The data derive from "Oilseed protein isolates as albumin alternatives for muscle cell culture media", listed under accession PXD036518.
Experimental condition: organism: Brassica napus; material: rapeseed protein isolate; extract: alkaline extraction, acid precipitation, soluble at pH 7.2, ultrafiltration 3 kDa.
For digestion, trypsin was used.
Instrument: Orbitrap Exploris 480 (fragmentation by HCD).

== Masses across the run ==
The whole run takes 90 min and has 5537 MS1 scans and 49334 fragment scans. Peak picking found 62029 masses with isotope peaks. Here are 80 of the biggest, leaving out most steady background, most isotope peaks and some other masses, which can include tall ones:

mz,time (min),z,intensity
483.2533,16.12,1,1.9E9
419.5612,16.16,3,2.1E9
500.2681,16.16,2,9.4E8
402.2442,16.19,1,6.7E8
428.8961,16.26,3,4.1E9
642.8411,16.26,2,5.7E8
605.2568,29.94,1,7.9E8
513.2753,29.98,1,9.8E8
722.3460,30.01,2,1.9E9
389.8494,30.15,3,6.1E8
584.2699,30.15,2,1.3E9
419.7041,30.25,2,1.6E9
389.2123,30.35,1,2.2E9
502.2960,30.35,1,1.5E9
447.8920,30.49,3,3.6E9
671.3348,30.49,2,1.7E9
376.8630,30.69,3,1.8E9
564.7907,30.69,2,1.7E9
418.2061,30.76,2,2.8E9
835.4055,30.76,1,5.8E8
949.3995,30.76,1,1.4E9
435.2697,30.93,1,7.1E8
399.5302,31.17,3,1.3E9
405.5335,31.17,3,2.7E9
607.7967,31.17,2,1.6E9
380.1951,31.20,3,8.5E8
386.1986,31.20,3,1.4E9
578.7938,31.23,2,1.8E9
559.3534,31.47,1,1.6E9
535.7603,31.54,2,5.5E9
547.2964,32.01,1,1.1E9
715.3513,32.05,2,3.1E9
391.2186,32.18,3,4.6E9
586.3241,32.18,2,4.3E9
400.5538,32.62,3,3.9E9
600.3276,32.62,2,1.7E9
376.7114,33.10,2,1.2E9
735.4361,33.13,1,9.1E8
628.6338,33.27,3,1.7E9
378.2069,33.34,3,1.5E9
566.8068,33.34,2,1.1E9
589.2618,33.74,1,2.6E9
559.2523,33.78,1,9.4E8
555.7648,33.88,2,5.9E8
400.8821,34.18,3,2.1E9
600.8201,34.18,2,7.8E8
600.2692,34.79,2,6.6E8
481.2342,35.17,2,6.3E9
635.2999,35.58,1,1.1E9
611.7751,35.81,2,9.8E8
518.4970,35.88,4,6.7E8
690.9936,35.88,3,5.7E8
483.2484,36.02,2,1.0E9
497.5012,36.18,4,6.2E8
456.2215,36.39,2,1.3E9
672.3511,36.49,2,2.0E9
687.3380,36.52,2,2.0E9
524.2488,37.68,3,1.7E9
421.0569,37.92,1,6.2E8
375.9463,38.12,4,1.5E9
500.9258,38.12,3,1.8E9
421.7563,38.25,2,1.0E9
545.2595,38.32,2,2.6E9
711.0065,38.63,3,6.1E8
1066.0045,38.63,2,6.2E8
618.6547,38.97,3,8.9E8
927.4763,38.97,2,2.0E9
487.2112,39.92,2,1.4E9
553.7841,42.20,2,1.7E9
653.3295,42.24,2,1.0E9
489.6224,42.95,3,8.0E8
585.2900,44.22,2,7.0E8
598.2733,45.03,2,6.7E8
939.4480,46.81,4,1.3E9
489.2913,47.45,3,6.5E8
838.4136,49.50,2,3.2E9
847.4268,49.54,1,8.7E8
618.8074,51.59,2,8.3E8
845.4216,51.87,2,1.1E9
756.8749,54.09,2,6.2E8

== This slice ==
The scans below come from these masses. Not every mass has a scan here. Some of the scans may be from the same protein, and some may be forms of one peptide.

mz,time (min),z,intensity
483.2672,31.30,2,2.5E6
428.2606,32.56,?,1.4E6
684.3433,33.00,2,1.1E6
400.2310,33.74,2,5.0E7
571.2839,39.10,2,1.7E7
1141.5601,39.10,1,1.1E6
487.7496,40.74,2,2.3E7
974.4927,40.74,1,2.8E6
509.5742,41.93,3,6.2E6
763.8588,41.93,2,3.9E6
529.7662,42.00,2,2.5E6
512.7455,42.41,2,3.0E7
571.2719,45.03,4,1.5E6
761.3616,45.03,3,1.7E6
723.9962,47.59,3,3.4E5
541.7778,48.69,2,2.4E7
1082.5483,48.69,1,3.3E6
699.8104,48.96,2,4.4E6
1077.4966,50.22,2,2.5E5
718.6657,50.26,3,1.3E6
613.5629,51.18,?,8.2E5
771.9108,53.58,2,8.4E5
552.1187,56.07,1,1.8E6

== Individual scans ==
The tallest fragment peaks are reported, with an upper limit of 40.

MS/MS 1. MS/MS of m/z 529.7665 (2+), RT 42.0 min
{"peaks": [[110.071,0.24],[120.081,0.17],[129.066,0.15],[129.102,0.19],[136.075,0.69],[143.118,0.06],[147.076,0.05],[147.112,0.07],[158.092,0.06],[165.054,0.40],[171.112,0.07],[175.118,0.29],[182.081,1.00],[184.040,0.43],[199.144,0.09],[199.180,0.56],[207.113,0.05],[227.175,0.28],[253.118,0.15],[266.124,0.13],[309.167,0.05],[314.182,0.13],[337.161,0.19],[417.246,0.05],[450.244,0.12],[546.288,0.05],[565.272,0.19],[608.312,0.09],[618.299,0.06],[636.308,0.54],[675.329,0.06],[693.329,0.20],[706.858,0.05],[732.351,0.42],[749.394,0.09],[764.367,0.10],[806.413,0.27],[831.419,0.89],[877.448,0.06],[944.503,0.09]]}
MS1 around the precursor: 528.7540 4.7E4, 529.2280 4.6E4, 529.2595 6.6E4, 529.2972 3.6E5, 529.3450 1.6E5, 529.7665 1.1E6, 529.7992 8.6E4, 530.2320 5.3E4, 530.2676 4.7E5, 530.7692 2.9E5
Peak identities:
y1+ 182.08
y2+ 253.12
b2+ 129.07
b3+ 266.12
b4+ 337.16
b5+ 450.24
b6+ 565.27
b7+ 636.31
b8+ 749.39
b9+ 806.41
b10+ 877.45
b7-H2O+ 618.30
a4+ 309.17
a7+ 608.31
internal IG-CO 143.12
internal IG 171.11
imm(H) 110.07
imm(Y) 136.08
Candidate: AGHAIDAIGAY
Match probability: 0.99
Protein: Jacalin-type lectin domain-containing protein (HID58_070512, A0ABQ7YZ06)

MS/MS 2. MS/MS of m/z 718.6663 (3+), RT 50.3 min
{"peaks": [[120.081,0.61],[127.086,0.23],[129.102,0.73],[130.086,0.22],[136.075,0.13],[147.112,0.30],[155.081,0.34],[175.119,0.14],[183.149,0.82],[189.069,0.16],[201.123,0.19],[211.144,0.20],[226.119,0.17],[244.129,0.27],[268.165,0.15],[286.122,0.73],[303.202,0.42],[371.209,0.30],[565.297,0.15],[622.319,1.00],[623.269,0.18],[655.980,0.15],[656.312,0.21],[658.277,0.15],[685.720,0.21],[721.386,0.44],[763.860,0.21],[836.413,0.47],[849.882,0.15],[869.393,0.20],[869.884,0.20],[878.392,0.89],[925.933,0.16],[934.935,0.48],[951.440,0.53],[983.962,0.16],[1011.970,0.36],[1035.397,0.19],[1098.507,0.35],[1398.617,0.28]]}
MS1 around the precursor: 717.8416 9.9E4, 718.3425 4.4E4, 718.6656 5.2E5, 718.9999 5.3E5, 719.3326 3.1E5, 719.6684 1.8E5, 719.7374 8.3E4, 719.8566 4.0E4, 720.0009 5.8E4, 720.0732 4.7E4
Peak identities:
y1+ 147.11
y3+ 303.20
y5+ 565.30
y6+ 622.32
y7+ 721.39
y8+ 836.41
y9+ 951.44
y10+ 1098.51
y13+ 1398.62
y14++ 763.86
y16++ 849.88
y17++ 878.39
y18++ 934.94
y19+++ 655.98
y20++ 1011.97
b2+ 189.07
b3+ 286.12
y1-H2O+ 129.10
y1-NH3+ 130.09
y17-H2O++ 869.39
y17-NH3++ 869.88
y18-H2O++ 925.93
internal GP-CO 127.09
internal GP 155.08
internal PL-CO 183.15
internal PL 211.14
internal DK 244.13
internal GPL 268.17
imm(F) 120.08
y19+++ isotope 656.31
Candidate: MGPLGGDKGNEFDDVGFDGVK
Match probability: 0.99
Protein: Jacalin-type lectin domain-containing protein (HID58_070512, A0ABQ7YZ06)

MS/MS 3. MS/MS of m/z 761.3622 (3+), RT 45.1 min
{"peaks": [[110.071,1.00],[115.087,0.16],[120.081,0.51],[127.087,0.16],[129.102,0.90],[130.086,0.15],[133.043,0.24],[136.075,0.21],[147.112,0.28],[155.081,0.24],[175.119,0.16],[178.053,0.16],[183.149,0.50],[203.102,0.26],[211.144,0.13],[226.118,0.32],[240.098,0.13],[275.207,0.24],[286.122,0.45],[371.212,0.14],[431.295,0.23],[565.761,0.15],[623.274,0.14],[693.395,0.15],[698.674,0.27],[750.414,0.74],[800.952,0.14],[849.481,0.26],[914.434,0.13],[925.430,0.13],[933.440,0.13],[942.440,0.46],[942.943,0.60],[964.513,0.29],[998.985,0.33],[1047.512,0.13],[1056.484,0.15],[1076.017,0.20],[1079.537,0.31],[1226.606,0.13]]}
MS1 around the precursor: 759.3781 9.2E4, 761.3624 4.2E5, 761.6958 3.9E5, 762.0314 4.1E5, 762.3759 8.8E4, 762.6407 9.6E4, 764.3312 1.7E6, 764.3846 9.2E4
Relative to scan 2, the neutral mass is about 128.09 Da heavier. The peaks in common include scan 2's b3+ and y1+. Shifted by that mass: scan 2's y3+ to 431.30 (y4+ here), y5+ to 693.40 (y6+ here), y6+ to 750.41 (y7+ here), y7+ to 849.48 (y8+ here), y8+ to 964.51 (y9+ here).
Peak identities:
y1+ 147.11
y2+ 275.21
y4+ 431.30
y6+ 693.40
y7+ 750.41
y8+ 849.48
y9+ 964.51
y10+ 1079.54
y11+ 1226.61
y18++ 942.44
y19++ 998.99
y20++ 1047.51
y20+++ 698.67
y21++ 1076.02
b3+ 286.12
b11+ 1056.48
y1-H2O+ 129.10
y1-NH3+ 130.09
y18-H2O++ 933.44
internal GP-CO 127.09
internal GP 155.08
internal PL-CO 183.15
internal PL 211.14
imm(F) 120.08
y18++ isotope 942.94
Candidate: MGPLGGDKGNEFDDVGFDGVKK
Match probability: 0.99
Protein: Jacalin-type lectin domain-containing protein (HID58_070512, A0ABQ7YZ06)

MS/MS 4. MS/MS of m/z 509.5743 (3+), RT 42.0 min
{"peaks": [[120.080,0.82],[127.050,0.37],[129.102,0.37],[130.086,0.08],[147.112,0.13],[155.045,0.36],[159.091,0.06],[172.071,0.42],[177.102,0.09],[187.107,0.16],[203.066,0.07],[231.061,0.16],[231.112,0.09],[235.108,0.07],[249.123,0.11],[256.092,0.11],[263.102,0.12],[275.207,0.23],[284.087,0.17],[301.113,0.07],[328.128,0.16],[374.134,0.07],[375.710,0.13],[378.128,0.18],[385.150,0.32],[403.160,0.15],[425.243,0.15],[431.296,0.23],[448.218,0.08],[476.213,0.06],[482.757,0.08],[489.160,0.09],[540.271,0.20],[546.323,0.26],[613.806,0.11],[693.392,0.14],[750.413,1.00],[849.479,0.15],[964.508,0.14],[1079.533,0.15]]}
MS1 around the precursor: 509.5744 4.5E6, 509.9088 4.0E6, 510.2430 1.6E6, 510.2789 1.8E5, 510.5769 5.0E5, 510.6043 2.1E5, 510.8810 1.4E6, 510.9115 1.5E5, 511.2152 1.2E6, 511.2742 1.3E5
Compared with scan 3, this peptide measures about 755.36 Da lighter. Recurring here: that scan's y1+, y2+, y4+, y6+, y7+, y8+, y9+ and y10+. Moved by the same mass: that scan's b11+ to 301.11 (b3+ here).
Peak identities:
y1+ 147.11
y2+ 275.21
y4+ 431.30
y5+ 546.32
y6+ 693.39
y7+ 750.41
y7++ 375.71
y8+ 849.48
y8++ 425.24
y9+ 964.51
y9++ 482.76
y10+ 1079.53
y10++ 540.27
y11++ 613.81
b2+ 172.07
b3+ 301.11
y1-H2O+ 129.10
y1-NH3+ 130.09
b2-NH3+ 155.05
b3-NH3+ 284.09
internal DD-CO 203.07
internal DD 231.06
internal FD-CO 235.11
internal FD 263.10
internal FDD 378.13
imm(F) 120.08
Candidate: GNEFDDVGFDGVKK
Match probability: 0.99
Protein: Jacalin-type lectin domain-containing protein (HID58_070512, A0ABQ7YZ06)

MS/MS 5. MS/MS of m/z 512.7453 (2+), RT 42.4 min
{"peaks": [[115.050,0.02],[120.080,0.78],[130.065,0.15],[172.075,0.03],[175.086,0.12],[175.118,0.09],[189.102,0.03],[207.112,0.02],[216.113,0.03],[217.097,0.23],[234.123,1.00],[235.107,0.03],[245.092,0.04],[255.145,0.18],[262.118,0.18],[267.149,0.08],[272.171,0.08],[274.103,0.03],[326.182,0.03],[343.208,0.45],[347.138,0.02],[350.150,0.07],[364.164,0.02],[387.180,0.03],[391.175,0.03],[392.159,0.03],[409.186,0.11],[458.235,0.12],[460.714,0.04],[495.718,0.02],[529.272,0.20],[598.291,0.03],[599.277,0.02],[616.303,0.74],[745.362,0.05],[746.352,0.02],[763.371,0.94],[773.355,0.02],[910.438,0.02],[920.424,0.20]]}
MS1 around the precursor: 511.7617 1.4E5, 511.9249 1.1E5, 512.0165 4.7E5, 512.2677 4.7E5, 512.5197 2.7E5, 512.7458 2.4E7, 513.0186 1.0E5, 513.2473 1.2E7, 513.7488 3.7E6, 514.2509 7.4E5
Peak identities:
y1+ 175.12
y2+ 272.17
y3+ 343.21
y4+ 458.24
y5+ 529.27
y6+ 616.30
y7+ 763.37
y8+ 910.44
b2+ 262.12
b3+ 409.19
y2-NH3+ 255.15
y3-NH3+ 326.18
y6-H2O+ 598.29
y6-NH3+ 599.28
y7-H2O+ 745.36
y7-NH3+ 746.35
b2-NH3+ 245.09
b3-H2O+ 391.18
b3-NH3+ 392.16
a2+ 234.12
internal FS-CO 207.11
internal FS-H2O 217.10
internal FS 235.11
internal SAD 274.10
imm(F) 120.08
Candidate: NFFSADAPR
Match probability: 0.99
Protein: Jacalin-type lectin domain-containing protein (HID58_070512, A0ABQ7YZ06)

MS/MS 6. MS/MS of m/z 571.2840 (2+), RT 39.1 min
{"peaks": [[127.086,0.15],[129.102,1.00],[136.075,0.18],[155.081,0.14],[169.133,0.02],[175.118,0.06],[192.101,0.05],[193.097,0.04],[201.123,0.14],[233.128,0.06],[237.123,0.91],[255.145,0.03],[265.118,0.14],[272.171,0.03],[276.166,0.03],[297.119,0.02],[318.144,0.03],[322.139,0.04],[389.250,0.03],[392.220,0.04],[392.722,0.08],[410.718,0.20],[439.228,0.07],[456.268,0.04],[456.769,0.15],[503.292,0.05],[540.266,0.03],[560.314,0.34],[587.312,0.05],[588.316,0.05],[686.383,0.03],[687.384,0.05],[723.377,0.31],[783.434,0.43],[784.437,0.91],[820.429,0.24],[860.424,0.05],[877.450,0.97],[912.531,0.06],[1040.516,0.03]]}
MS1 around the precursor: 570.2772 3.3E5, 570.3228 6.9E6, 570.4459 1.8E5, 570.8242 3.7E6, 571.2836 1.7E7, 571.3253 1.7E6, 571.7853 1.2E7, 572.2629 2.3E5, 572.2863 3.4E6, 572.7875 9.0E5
Peak identities:
y1+ 175.12
y2+ 276.17
y3+ 389.25
y4+ 503.29
y5+ 560.31
y6+ 723.38
y7+ 820.43
y7++ 410.72
y8+ 877.45
y8++ 439.23
y9+ 1040.52
b2+ 265.12
b3+ 322.14
y8-NH3+ 860.42
a2+ 237.12
internal GP-CO 127.09
internal GP 155.08
internal YGP 318.14
imm(Y) 136.08
Candidate: TYGPYGNLTR
Match probability: 0.99
Protein: Jacalin-type lectin domain-containing protein (HID58_070512, A0ABQ7YZ06)

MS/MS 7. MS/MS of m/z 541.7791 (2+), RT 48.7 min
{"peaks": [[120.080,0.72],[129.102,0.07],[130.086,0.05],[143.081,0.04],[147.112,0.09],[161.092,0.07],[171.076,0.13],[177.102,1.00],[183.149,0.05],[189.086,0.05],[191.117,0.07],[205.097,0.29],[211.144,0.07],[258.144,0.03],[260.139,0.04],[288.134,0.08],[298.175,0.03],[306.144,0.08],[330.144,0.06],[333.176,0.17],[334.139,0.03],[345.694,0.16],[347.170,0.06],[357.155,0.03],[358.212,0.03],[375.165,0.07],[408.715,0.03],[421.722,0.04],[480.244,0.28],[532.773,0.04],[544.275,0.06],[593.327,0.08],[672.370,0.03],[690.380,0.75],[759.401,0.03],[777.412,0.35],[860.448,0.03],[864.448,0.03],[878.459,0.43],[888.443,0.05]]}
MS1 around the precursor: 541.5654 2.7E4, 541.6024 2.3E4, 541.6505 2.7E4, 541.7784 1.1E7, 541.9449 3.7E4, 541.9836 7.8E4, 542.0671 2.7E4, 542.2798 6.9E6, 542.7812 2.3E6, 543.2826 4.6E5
Peak identities:
y1+ 147.11
y3+ 333.18
y4+ 480.24
y5+ 593.33
y6+ 690.38
y6++ 345.69
y7+ 777.41
y8+ 878.46
b2+ 205.10
b3+ 306.14
y1-H2O+ 129.10
y1-NH3+ 130.09
y2-H2O+ 258.14
y6-H2O+ 672.37
y7-H2O+ 759.40
y8-H2O+ 860.45
b3-H2O+ 288.13
b4-H2O+ 375.17
a2+ 177.10
precursor-H2O++ 532.77
internal TS-CO 161.09
internal TS-H2O 171.08
internal PL-CO 183.15
internal TS 189.09
internal PL 211.14
internal SPL 298.18
internal FGE 334.14
internal PLF 358.21
internal PLFGE 544.28
imm(F) 120.08
Candidate: GFTSPLFGEK
Match probability: 0.99
Protein: Jacalin-type lectin domain-containing protein (HID58_070512, A0ABQ7YZ06)

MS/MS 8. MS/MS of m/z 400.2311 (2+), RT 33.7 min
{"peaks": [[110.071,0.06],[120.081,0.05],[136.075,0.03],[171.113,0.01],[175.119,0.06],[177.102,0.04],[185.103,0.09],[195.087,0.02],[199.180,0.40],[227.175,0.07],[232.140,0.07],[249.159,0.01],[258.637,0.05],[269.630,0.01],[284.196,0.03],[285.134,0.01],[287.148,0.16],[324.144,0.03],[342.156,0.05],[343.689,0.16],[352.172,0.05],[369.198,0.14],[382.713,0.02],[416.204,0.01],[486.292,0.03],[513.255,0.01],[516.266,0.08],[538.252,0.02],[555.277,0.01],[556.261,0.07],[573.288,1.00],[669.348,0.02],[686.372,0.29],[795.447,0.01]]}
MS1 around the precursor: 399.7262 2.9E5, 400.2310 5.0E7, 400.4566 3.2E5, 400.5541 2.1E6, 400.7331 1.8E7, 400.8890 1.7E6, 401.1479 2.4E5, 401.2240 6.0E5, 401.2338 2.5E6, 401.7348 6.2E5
Peak identities:
y1+ 175.12
y2+ 232.14
y3+ 369.20
y4+ 516.27
y4++ 258.64
y5+ 573.29
y5++ 287.15
y6+ 686.37
y6++ 343.69
b2+ 227.18
b3+ 284.20
y3-NH3+ 352.17
y5-NH3+ 556.26
y6-NH3+ 669.35
a2+ 199.18
internal IG 171.11
internal HG 195.09
internal FH 285.13
internal GFH 342.16
imm(H) 110.07
imm(F) 120.08
Candidate: LIGFHGR
Match probability: 0.50
Alternative assignments: LLGFHGR [0.50]
Protein: Jacalin-type lectin domain-containing protein (HID58_070512, A0ABQ7YZ06)

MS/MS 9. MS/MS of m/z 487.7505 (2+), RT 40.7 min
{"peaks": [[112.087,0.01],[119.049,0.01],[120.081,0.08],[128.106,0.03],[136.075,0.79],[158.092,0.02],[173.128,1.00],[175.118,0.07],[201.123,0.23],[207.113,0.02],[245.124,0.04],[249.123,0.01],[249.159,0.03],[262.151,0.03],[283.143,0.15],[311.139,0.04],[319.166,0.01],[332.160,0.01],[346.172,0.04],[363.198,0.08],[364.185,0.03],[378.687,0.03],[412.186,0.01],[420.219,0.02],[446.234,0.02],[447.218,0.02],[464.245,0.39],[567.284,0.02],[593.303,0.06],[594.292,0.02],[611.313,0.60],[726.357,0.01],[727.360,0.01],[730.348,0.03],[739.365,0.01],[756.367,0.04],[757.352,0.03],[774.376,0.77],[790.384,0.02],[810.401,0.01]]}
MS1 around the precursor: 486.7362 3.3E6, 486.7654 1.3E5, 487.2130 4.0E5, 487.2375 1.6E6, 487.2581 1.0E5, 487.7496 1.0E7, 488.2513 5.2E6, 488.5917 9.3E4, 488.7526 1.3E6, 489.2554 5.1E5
Peak identities:
y1+ 175.12
y2+ 262.15
y3+ 363.20
y4+ 464.25
y5+ 611.31
y6+ 774.38
b2+ 201.12
b3+ 364.19
y1-NH3+ 158.09
y2-NH3+ 245.12
y4-H2O+ 446.23
y4-NH3+ 447.22
y5-H2O+ 593.30
y6-H2O+ 756.37
y6-NH3+ 757.35
y6-H2O++ 378.69
b3-H2O+ 346.17
b5-H2O+ 594.29
a2+ 173.13
internal FT 249.12
internal YF-CO 283.14
internal YF 311.14
internal YFT 412.19
imm(R-NH3) 112.09
imm(F) 120.08
imm(Y) 136.08
Candidate: SLYFTTSR
Match probability: 0.99
Protein: Jacalin-type lectin domain-containing protein (HID58_070512, A0ABQ7YZ06)

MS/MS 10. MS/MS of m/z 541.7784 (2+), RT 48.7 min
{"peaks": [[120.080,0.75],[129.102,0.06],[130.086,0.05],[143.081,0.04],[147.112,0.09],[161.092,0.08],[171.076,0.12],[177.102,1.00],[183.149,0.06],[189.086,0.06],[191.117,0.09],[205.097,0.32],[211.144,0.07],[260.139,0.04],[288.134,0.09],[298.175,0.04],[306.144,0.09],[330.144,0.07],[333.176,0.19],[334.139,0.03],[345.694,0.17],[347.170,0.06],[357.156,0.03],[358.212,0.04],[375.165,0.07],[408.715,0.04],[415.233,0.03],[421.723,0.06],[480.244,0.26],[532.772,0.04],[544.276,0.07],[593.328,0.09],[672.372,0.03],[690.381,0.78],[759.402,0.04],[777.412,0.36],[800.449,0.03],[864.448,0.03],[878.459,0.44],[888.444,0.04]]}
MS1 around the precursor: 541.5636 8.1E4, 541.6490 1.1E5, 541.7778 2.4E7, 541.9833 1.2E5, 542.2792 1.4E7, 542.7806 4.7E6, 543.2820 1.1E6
Same precursor as scan 7 and at about the same time. The peaks in common include scan 7's y1+, y3+, y4+, y5+, y6+, y6++, y7+ and y8+.
Peak identities:
y1+ 147.11
y3+ 333.18
y4+ 480.24
y5+ 593.33
y6+ 690.38
y6++ 345.69
y7+ 777.41
y8+ 878.46
b2+ 205.10
b3+ 306.14
y1-H2O+ 129.10
y1-NH3+ 130.09
y6-H2O+ 672.37
y7-H2O+ 759.40
b3-H2O+ 288.13
b4-H2O+ 375.17
a2+ 177.10
precursor-H2O++ 532.77
internal TS-CO 161.09
internal TS-H2O 171.08
internal PL-CO 183.15
internal TS 189.09
internal PL 211.14
internal SPL 298.18
internal FGE 334.14
internal PLF 358.21
internal PLFG 415.23
internal PLFGE 544.28
imm(F) 120.08
Candidate: GFTSPLFGEK
Match probability: 0.99
Protein: Jacalin-type lectin domain-containing protein (HID58_070512, A0ABQ7YZ06)

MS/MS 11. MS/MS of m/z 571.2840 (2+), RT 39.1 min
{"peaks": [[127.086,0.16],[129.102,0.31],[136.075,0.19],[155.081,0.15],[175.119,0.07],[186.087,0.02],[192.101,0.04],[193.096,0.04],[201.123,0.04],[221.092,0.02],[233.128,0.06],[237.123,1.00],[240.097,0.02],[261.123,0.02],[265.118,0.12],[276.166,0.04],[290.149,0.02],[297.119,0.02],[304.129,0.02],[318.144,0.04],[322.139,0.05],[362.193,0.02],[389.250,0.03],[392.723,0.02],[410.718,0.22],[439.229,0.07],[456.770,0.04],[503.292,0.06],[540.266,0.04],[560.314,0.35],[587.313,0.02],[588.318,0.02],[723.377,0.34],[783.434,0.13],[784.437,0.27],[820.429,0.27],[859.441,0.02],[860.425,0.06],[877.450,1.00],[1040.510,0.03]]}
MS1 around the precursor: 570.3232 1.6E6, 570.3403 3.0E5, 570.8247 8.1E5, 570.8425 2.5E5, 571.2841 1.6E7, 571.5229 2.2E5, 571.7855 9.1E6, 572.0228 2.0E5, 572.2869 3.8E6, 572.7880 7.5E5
The same precursor as scan 6 and at about the same time. The peaks in common include that scan's y4+, y5+, y6+, y7+, y7++, y8+, y8++ and y9+.
Peak identities:
y1+ 175.12
y2+ 276.17
y3+ 389.25
y4+ 503.29
y5+ 560.31
y6+ 723.38
y6++ 362.19
y7+ 820.43
y7++ 410.72
y8+ 877.45
y8++ 439.23
y9+ 1040.51
b2+ 265.12
b3+ 322.14
y8-H2O+ 859.44
y8-NH3+ 860.43
b3-H2O+ 304.13
a2+ 237.12
internal GP-CO 127.09
internal GP 155.08
internal YG-CO 193.10
internal YG 221.09
internal PY-CO 233.13
internal PY 261.12
internal YGP 318.14
imm(Y) 136.08
Candidate: TYGPYGNLTR
Match probability: 0.99
Protein: Jacalin-type lectin domain-containing protein (HID58_070512, A0ABQ7YZ06)

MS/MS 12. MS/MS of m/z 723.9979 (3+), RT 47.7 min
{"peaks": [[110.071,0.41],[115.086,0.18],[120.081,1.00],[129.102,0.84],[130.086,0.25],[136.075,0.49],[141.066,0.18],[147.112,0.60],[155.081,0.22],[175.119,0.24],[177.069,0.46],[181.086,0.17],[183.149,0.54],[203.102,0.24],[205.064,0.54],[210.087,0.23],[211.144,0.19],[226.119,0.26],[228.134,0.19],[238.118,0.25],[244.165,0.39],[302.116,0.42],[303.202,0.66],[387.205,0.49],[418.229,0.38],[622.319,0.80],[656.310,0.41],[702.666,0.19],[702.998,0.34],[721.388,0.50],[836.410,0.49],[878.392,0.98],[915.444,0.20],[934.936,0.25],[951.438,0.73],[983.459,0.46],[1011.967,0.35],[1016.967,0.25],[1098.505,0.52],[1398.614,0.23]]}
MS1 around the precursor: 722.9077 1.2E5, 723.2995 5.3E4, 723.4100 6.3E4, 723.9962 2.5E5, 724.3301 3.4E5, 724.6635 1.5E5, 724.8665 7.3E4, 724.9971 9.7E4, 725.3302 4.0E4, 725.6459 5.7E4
Relative to scan 2, this peptide measures about 15.99 Da heavier. Recurring here: scan 2's y7+, y8+, y9+, y10+, y13+, y17++, y18++ and y20++. Moved by the same mass: that scan's b2+ to 205.06, b3+ to 302.12.
Peak identities:
y1+ 147.11
y3+ 303.20
y4+ 418.23
y6+ 622.32
y7+ 721.39
y8+ 836.41
y9+ 951.44
y10+ 1098.51
y13+ 1398.61
y17++ 878.39
y18++ 934.94
y19++ 983.46
y20++ 1011.97
b2+ 205.06
b3+ 302.12
y1-H2O+ 129.10
y1-NH3+ 130.09
b2-CH4SO+ 141.07
b3-CH4SO+ 238.12
a2+ 177.07
precursor-CH4SO+++ 702.67
internal GP 155.08
internal PL-CO 183.15
internal PL 211.14
internal LGG 228.13
imm(F) 120.08
precursor-CH4SO+++ isotope 703.00
Candidate: M(+15.99)GPLGGDKGNEFDDVGFDGVK
Match probability: 0.99
Protein: Jacalin-type lectin domain-containing protein (HID58_070512, A0ABQ7YZ06)

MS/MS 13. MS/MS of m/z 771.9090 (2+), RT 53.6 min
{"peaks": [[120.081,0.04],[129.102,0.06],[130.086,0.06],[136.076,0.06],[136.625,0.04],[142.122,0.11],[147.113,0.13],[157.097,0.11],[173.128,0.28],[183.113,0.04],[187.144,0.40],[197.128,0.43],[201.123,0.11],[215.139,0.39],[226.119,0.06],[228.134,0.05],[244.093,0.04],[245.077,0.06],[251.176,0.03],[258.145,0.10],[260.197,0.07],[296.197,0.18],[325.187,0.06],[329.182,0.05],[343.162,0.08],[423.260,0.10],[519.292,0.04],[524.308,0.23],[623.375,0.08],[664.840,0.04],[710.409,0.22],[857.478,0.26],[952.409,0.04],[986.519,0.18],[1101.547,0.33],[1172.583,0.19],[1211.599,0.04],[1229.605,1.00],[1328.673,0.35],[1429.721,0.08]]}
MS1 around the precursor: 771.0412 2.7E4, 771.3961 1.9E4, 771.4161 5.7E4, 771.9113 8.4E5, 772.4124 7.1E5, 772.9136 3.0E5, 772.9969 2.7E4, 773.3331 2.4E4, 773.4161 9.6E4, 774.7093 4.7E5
Peak identities:
y1+ 147.11
y2+ 260.20
y3+ 423.26
y4+ 524.31
y5+ 623.38
y6+ 710.41
y7+ 857.48
y8+ 986.52
y9+ 1101.55
y10+ 1172.58
y11+ 1229.61
y12+ 1328.67
y12++ 664.84
y13+ 1429.72
b2+ 215.14
y1-H2O+ 129.10
y1-NH3+ 130.09
y11-H2O+ 1211.60
b2-H2O+ 197.13
b3-H2O+ 296.20
a2+ 187.14
internal VG 157.10
internal TV-CO 173.13
internal TV-H2O 183.11
internal TV 201.12
internal VGA 228.13
internal GAD 244.09
internal DE 245.08
internal TVG 258.15
internal TVGA 329.18
internal VGAD 343.16
imm(F) 120.08
imm(Y) 136.08
Candidate: ITVGADEFSVTYIK
Match probability: 0.99
Protein: Jacalin-type lectin domain-containing protein (HID58_070512, A0ABQ7YZ06)

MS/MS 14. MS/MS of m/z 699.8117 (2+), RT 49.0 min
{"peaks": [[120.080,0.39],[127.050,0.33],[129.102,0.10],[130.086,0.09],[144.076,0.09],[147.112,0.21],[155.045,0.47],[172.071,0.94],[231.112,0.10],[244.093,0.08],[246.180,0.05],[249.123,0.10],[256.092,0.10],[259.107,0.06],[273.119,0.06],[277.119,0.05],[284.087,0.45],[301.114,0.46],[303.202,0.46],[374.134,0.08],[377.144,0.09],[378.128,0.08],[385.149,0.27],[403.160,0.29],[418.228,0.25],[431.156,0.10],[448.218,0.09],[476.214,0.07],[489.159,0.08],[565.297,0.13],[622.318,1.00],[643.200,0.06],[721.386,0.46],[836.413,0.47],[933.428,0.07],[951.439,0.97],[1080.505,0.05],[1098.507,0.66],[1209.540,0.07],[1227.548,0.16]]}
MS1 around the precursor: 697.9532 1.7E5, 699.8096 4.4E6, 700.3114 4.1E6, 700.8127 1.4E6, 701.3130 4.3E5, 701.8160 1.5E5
Relative to scan 4, this peptide measures about 128.09 Da lighter. Recurring here: that scan's b2+, b3+ and y1+. Moved by the same mass: that scan's y4+ to 303.20 (y3+ here), y5+ to 418.23 (y4+ here), y6+ to 565.30 (y5+ here), y7+ to 622.32 (y6+ here), y8+ to 721.39 (y7+ here).
Peak identities:
y1+ 147.11
y2+ 246.18
y3+ 303.20
y4+ 418.23
y5+ 565.30
y6+ 622.32
y7+ 721.39
y8+ 836.41
y9+ 951.44
y10+ 1098.51
y11+ 1227.55
b2+ 172.07
b3+ 301.11
y1-H2O+ 129.10
y1-NH3+ 130.09
y9-H2O+ 933.43
y10-H2O+ 1080.51
y11-H2O+ 1209.54
b2-NH3+ 155.05
b3-NH3+ 284.09
b4-NH3+ 431.16
a2+ 144.08
a3+ 273.12
internal NE 244.09
internal EF-CO 249.12
internal EF-H2O 259.11
internal EF 277.12
internal GFDG 377.14
internal FDD 378.13
imm(F) 120.08
Candidate: GNEFDDVGFDGVK
Match probability: 0.99
Protein: Jacalin-type lectin domain-containing protein (HID58_070512, A0ABQ7YZ06)

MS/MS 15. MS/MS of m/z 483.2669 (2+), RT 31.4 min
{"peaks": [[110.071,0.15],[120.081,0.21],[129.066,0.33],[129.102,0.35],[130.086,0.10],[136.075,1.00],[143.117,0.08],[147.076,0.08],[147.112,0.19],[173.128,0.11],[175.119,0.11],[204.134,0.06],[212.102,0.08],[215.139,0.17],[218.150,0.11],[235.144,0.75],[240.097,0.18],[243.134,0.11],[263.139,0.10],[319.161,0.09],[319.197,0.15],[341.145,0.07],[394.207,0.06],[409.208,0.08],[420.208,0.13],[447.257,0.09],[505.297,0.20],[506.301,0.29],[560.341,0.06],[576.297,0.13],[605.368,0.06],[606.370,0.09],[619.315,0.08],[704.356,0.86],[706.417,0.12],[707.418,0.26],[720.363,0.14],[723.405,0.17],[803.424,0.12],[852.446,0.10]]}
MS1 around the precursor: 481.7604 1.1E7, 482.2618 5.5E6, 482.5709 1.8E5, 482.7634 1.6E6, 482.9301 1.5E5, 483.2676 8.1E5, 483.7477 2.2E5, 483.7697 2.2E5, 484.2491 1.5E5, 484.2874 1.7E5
Peak identities:
y1+ 147.11
y2+ 204.13
y3+ 319.16
y4+ 447.26
y5+ 560.34
y6+ 723.41
y7+ 852.45
b2+ 243.13
y1-H2O+ 129.10
y1-NH3+ 130.09
a2+ 215.14
imm(Y) 136.08
Candidate: IEYIKDGK
Match probability: 0.99
Protein: Jacalin-type lectin domain-containing protein (HID58_070512, A0ABQ7YZ06)

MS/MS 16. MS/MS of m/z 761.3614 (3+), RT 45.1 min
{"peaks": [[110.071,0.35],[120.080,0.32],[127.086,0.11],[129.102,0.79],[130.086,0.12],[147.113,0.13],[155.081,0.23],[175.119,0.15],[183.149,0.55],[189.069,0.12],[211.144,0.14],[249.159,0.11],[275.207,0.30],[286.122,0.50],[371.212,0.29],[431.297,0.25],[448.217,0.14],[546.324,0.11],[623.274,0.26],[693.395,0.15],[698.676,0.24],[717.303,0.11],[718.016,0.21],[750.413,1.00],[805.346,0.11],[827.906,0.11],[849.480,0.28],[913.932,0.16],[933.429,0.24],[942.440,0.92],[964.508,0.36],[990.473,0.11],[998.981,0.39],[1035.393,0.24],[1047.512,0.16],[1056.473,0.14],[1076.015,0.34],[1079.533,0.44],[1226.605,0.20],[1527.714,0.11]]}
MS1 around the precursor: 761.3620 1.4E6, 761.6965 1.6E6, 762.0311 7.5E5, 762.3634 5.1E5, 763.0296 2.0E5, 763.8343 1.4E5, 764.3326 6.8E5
Same precursor as scan 3 and at about the same time. Recurring here: scan 3's y9+, y10+, y11+, y18++, y19++, y20++, y20+++ and y21++.
Peak identities:
y1+ 147.11
y2+ 275.21
y4+ 431.30
y5+ 546.32
y6+ 693.40
y7+ 750.41
y8+ 849.48
y9+ 964.51
y10+ 1079.53
y11+ 1226.61
y15++ 827.91
y17++ 913.93
y18++ 942.44
y19++ 998.98
y20++ 1047.51
y20+++ 698.68
y21++ 1076.02
b2+ 189.07
b3+ 286.12
b11+ 1056.47
b14++ 717.30
y1-H2O+ 129.10
y1-NH3+ 130.09
y18-H2O++ 933.43
y19-NH3++ 990.47
internal GP-CO 127.09
internal GP 155.08
internal PL-CO 183.15
internal PL 211.14
imm(F) 120.08
Candidate: MGPLGGDKGNEFDDVGFDGVKK
Match probability: 0.99
Protein: Jacalin-type lectin domain-containing protein (HID58_070512, A0ABQ7YZ06)

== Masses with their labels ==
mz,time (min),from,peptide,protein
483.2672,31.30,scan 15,IEYIKDGK,Jacalin-type lectin domain-containing protein (A0ABQ7YZ06)
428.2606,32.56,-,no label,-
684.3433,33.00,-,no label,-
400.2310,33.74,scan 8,LIGFHGR (I or L uncertain),Jacalin-type lectin domain-containing protein (A0ABQ7YZ06)
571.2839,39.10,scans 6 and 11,TYGPYGNLTR,Jacalin-type lectin domain-containing protein (A0ABQ7YZ06)
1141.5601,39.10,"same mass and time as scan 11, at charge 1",TYGPYGNLTR,Jacalin-type lectin domain-containing protein (A0ABQ7YZ06)
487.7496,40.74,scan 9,SLYFTTSR,Jacalin-type lectin domain-containing protein (A0ABQ7YZ06)
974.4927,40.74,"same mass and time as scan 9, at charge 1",SLYFTTSR,Jacalin-type lectin domain-containing protein (A0ABQ7YZ06)
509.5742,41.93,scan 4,GNEFDDVGFDGVKK,Jacalin-type lectin domain-containing protein (A0ABQ7YZ06)
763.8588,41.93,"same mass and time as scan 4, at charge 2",GNEFDDVGFDGVKK,Jacalin-type lectin domain-containing protein (A0ABQ7YZ06)
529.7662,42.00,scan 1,AGHAIDAIGAY,Jacalin-type lectin domain-containing protein (A0ABQ7YZ06)
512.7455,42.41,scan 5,NFFSADAPR,Jacalin-type lectin domain-containing protein (A0ABQ7YZ06)
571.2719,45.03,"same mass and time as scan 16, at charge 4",MGPLGGDKGNEFDDVGFDGVKK,Jacalin-type lectin domain-containing protein (A0ABQ7YZ06)
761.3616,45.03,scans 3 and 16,MGPLGGDKGNEFDDVGFDGVKK,Jacalin-type lectin domain-containing protein (A0ABQ7YZ06)
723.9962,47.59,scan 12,M(+15.99)GPLGGDKGNEFDDVGFDGVK,Jacalin-type lectin domain-containing protein (A0ABQ7YZ06)
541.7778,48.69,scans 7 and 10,GFTSPLFGEK,Jacalin-type lectin domain-containing protein (A0ABQ7YZ06)
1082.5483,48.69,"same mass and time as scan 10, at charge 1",GFTSPLFGEK,Jacalin-type lectin domain-containing protein (A0ABQ7YZ06)
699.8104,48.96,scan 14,GNEFDDVGFDGVK,Jacalin-type lectin domain-containing protein (A0ABQ7YZ06)
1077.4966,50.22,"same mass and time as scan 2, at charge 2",MGPLGGDKGNEFDDVGFDGVK,Jacalin-type lectin domain-containing protein (A0ABQ7YZ06)
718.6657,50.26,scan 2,MGPLGGDKGNEFDDVGFDGVK,Jacalin-type lectin domain-containing protein (A0ABQ7YZ06)
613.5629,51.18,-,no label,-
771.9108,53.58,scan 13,ITVGADEFSVTYIK,Jacalin-type lectin domain-containing protein (A0ABQ7YZ06)
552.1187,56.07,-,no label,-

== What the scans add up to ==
- Scans 1, 2, 3, 4, 5, 6, 7, 8, 9, 10, 11, 12, 13, 14, 15 and 16: 12 peptides of Jacalin-type lectin domain-containing protein (HID58_070512, A0ABQ7YZ06). These scans cover residues 84-102, 268-311, 356-373 and 388-405 of its 956 residues.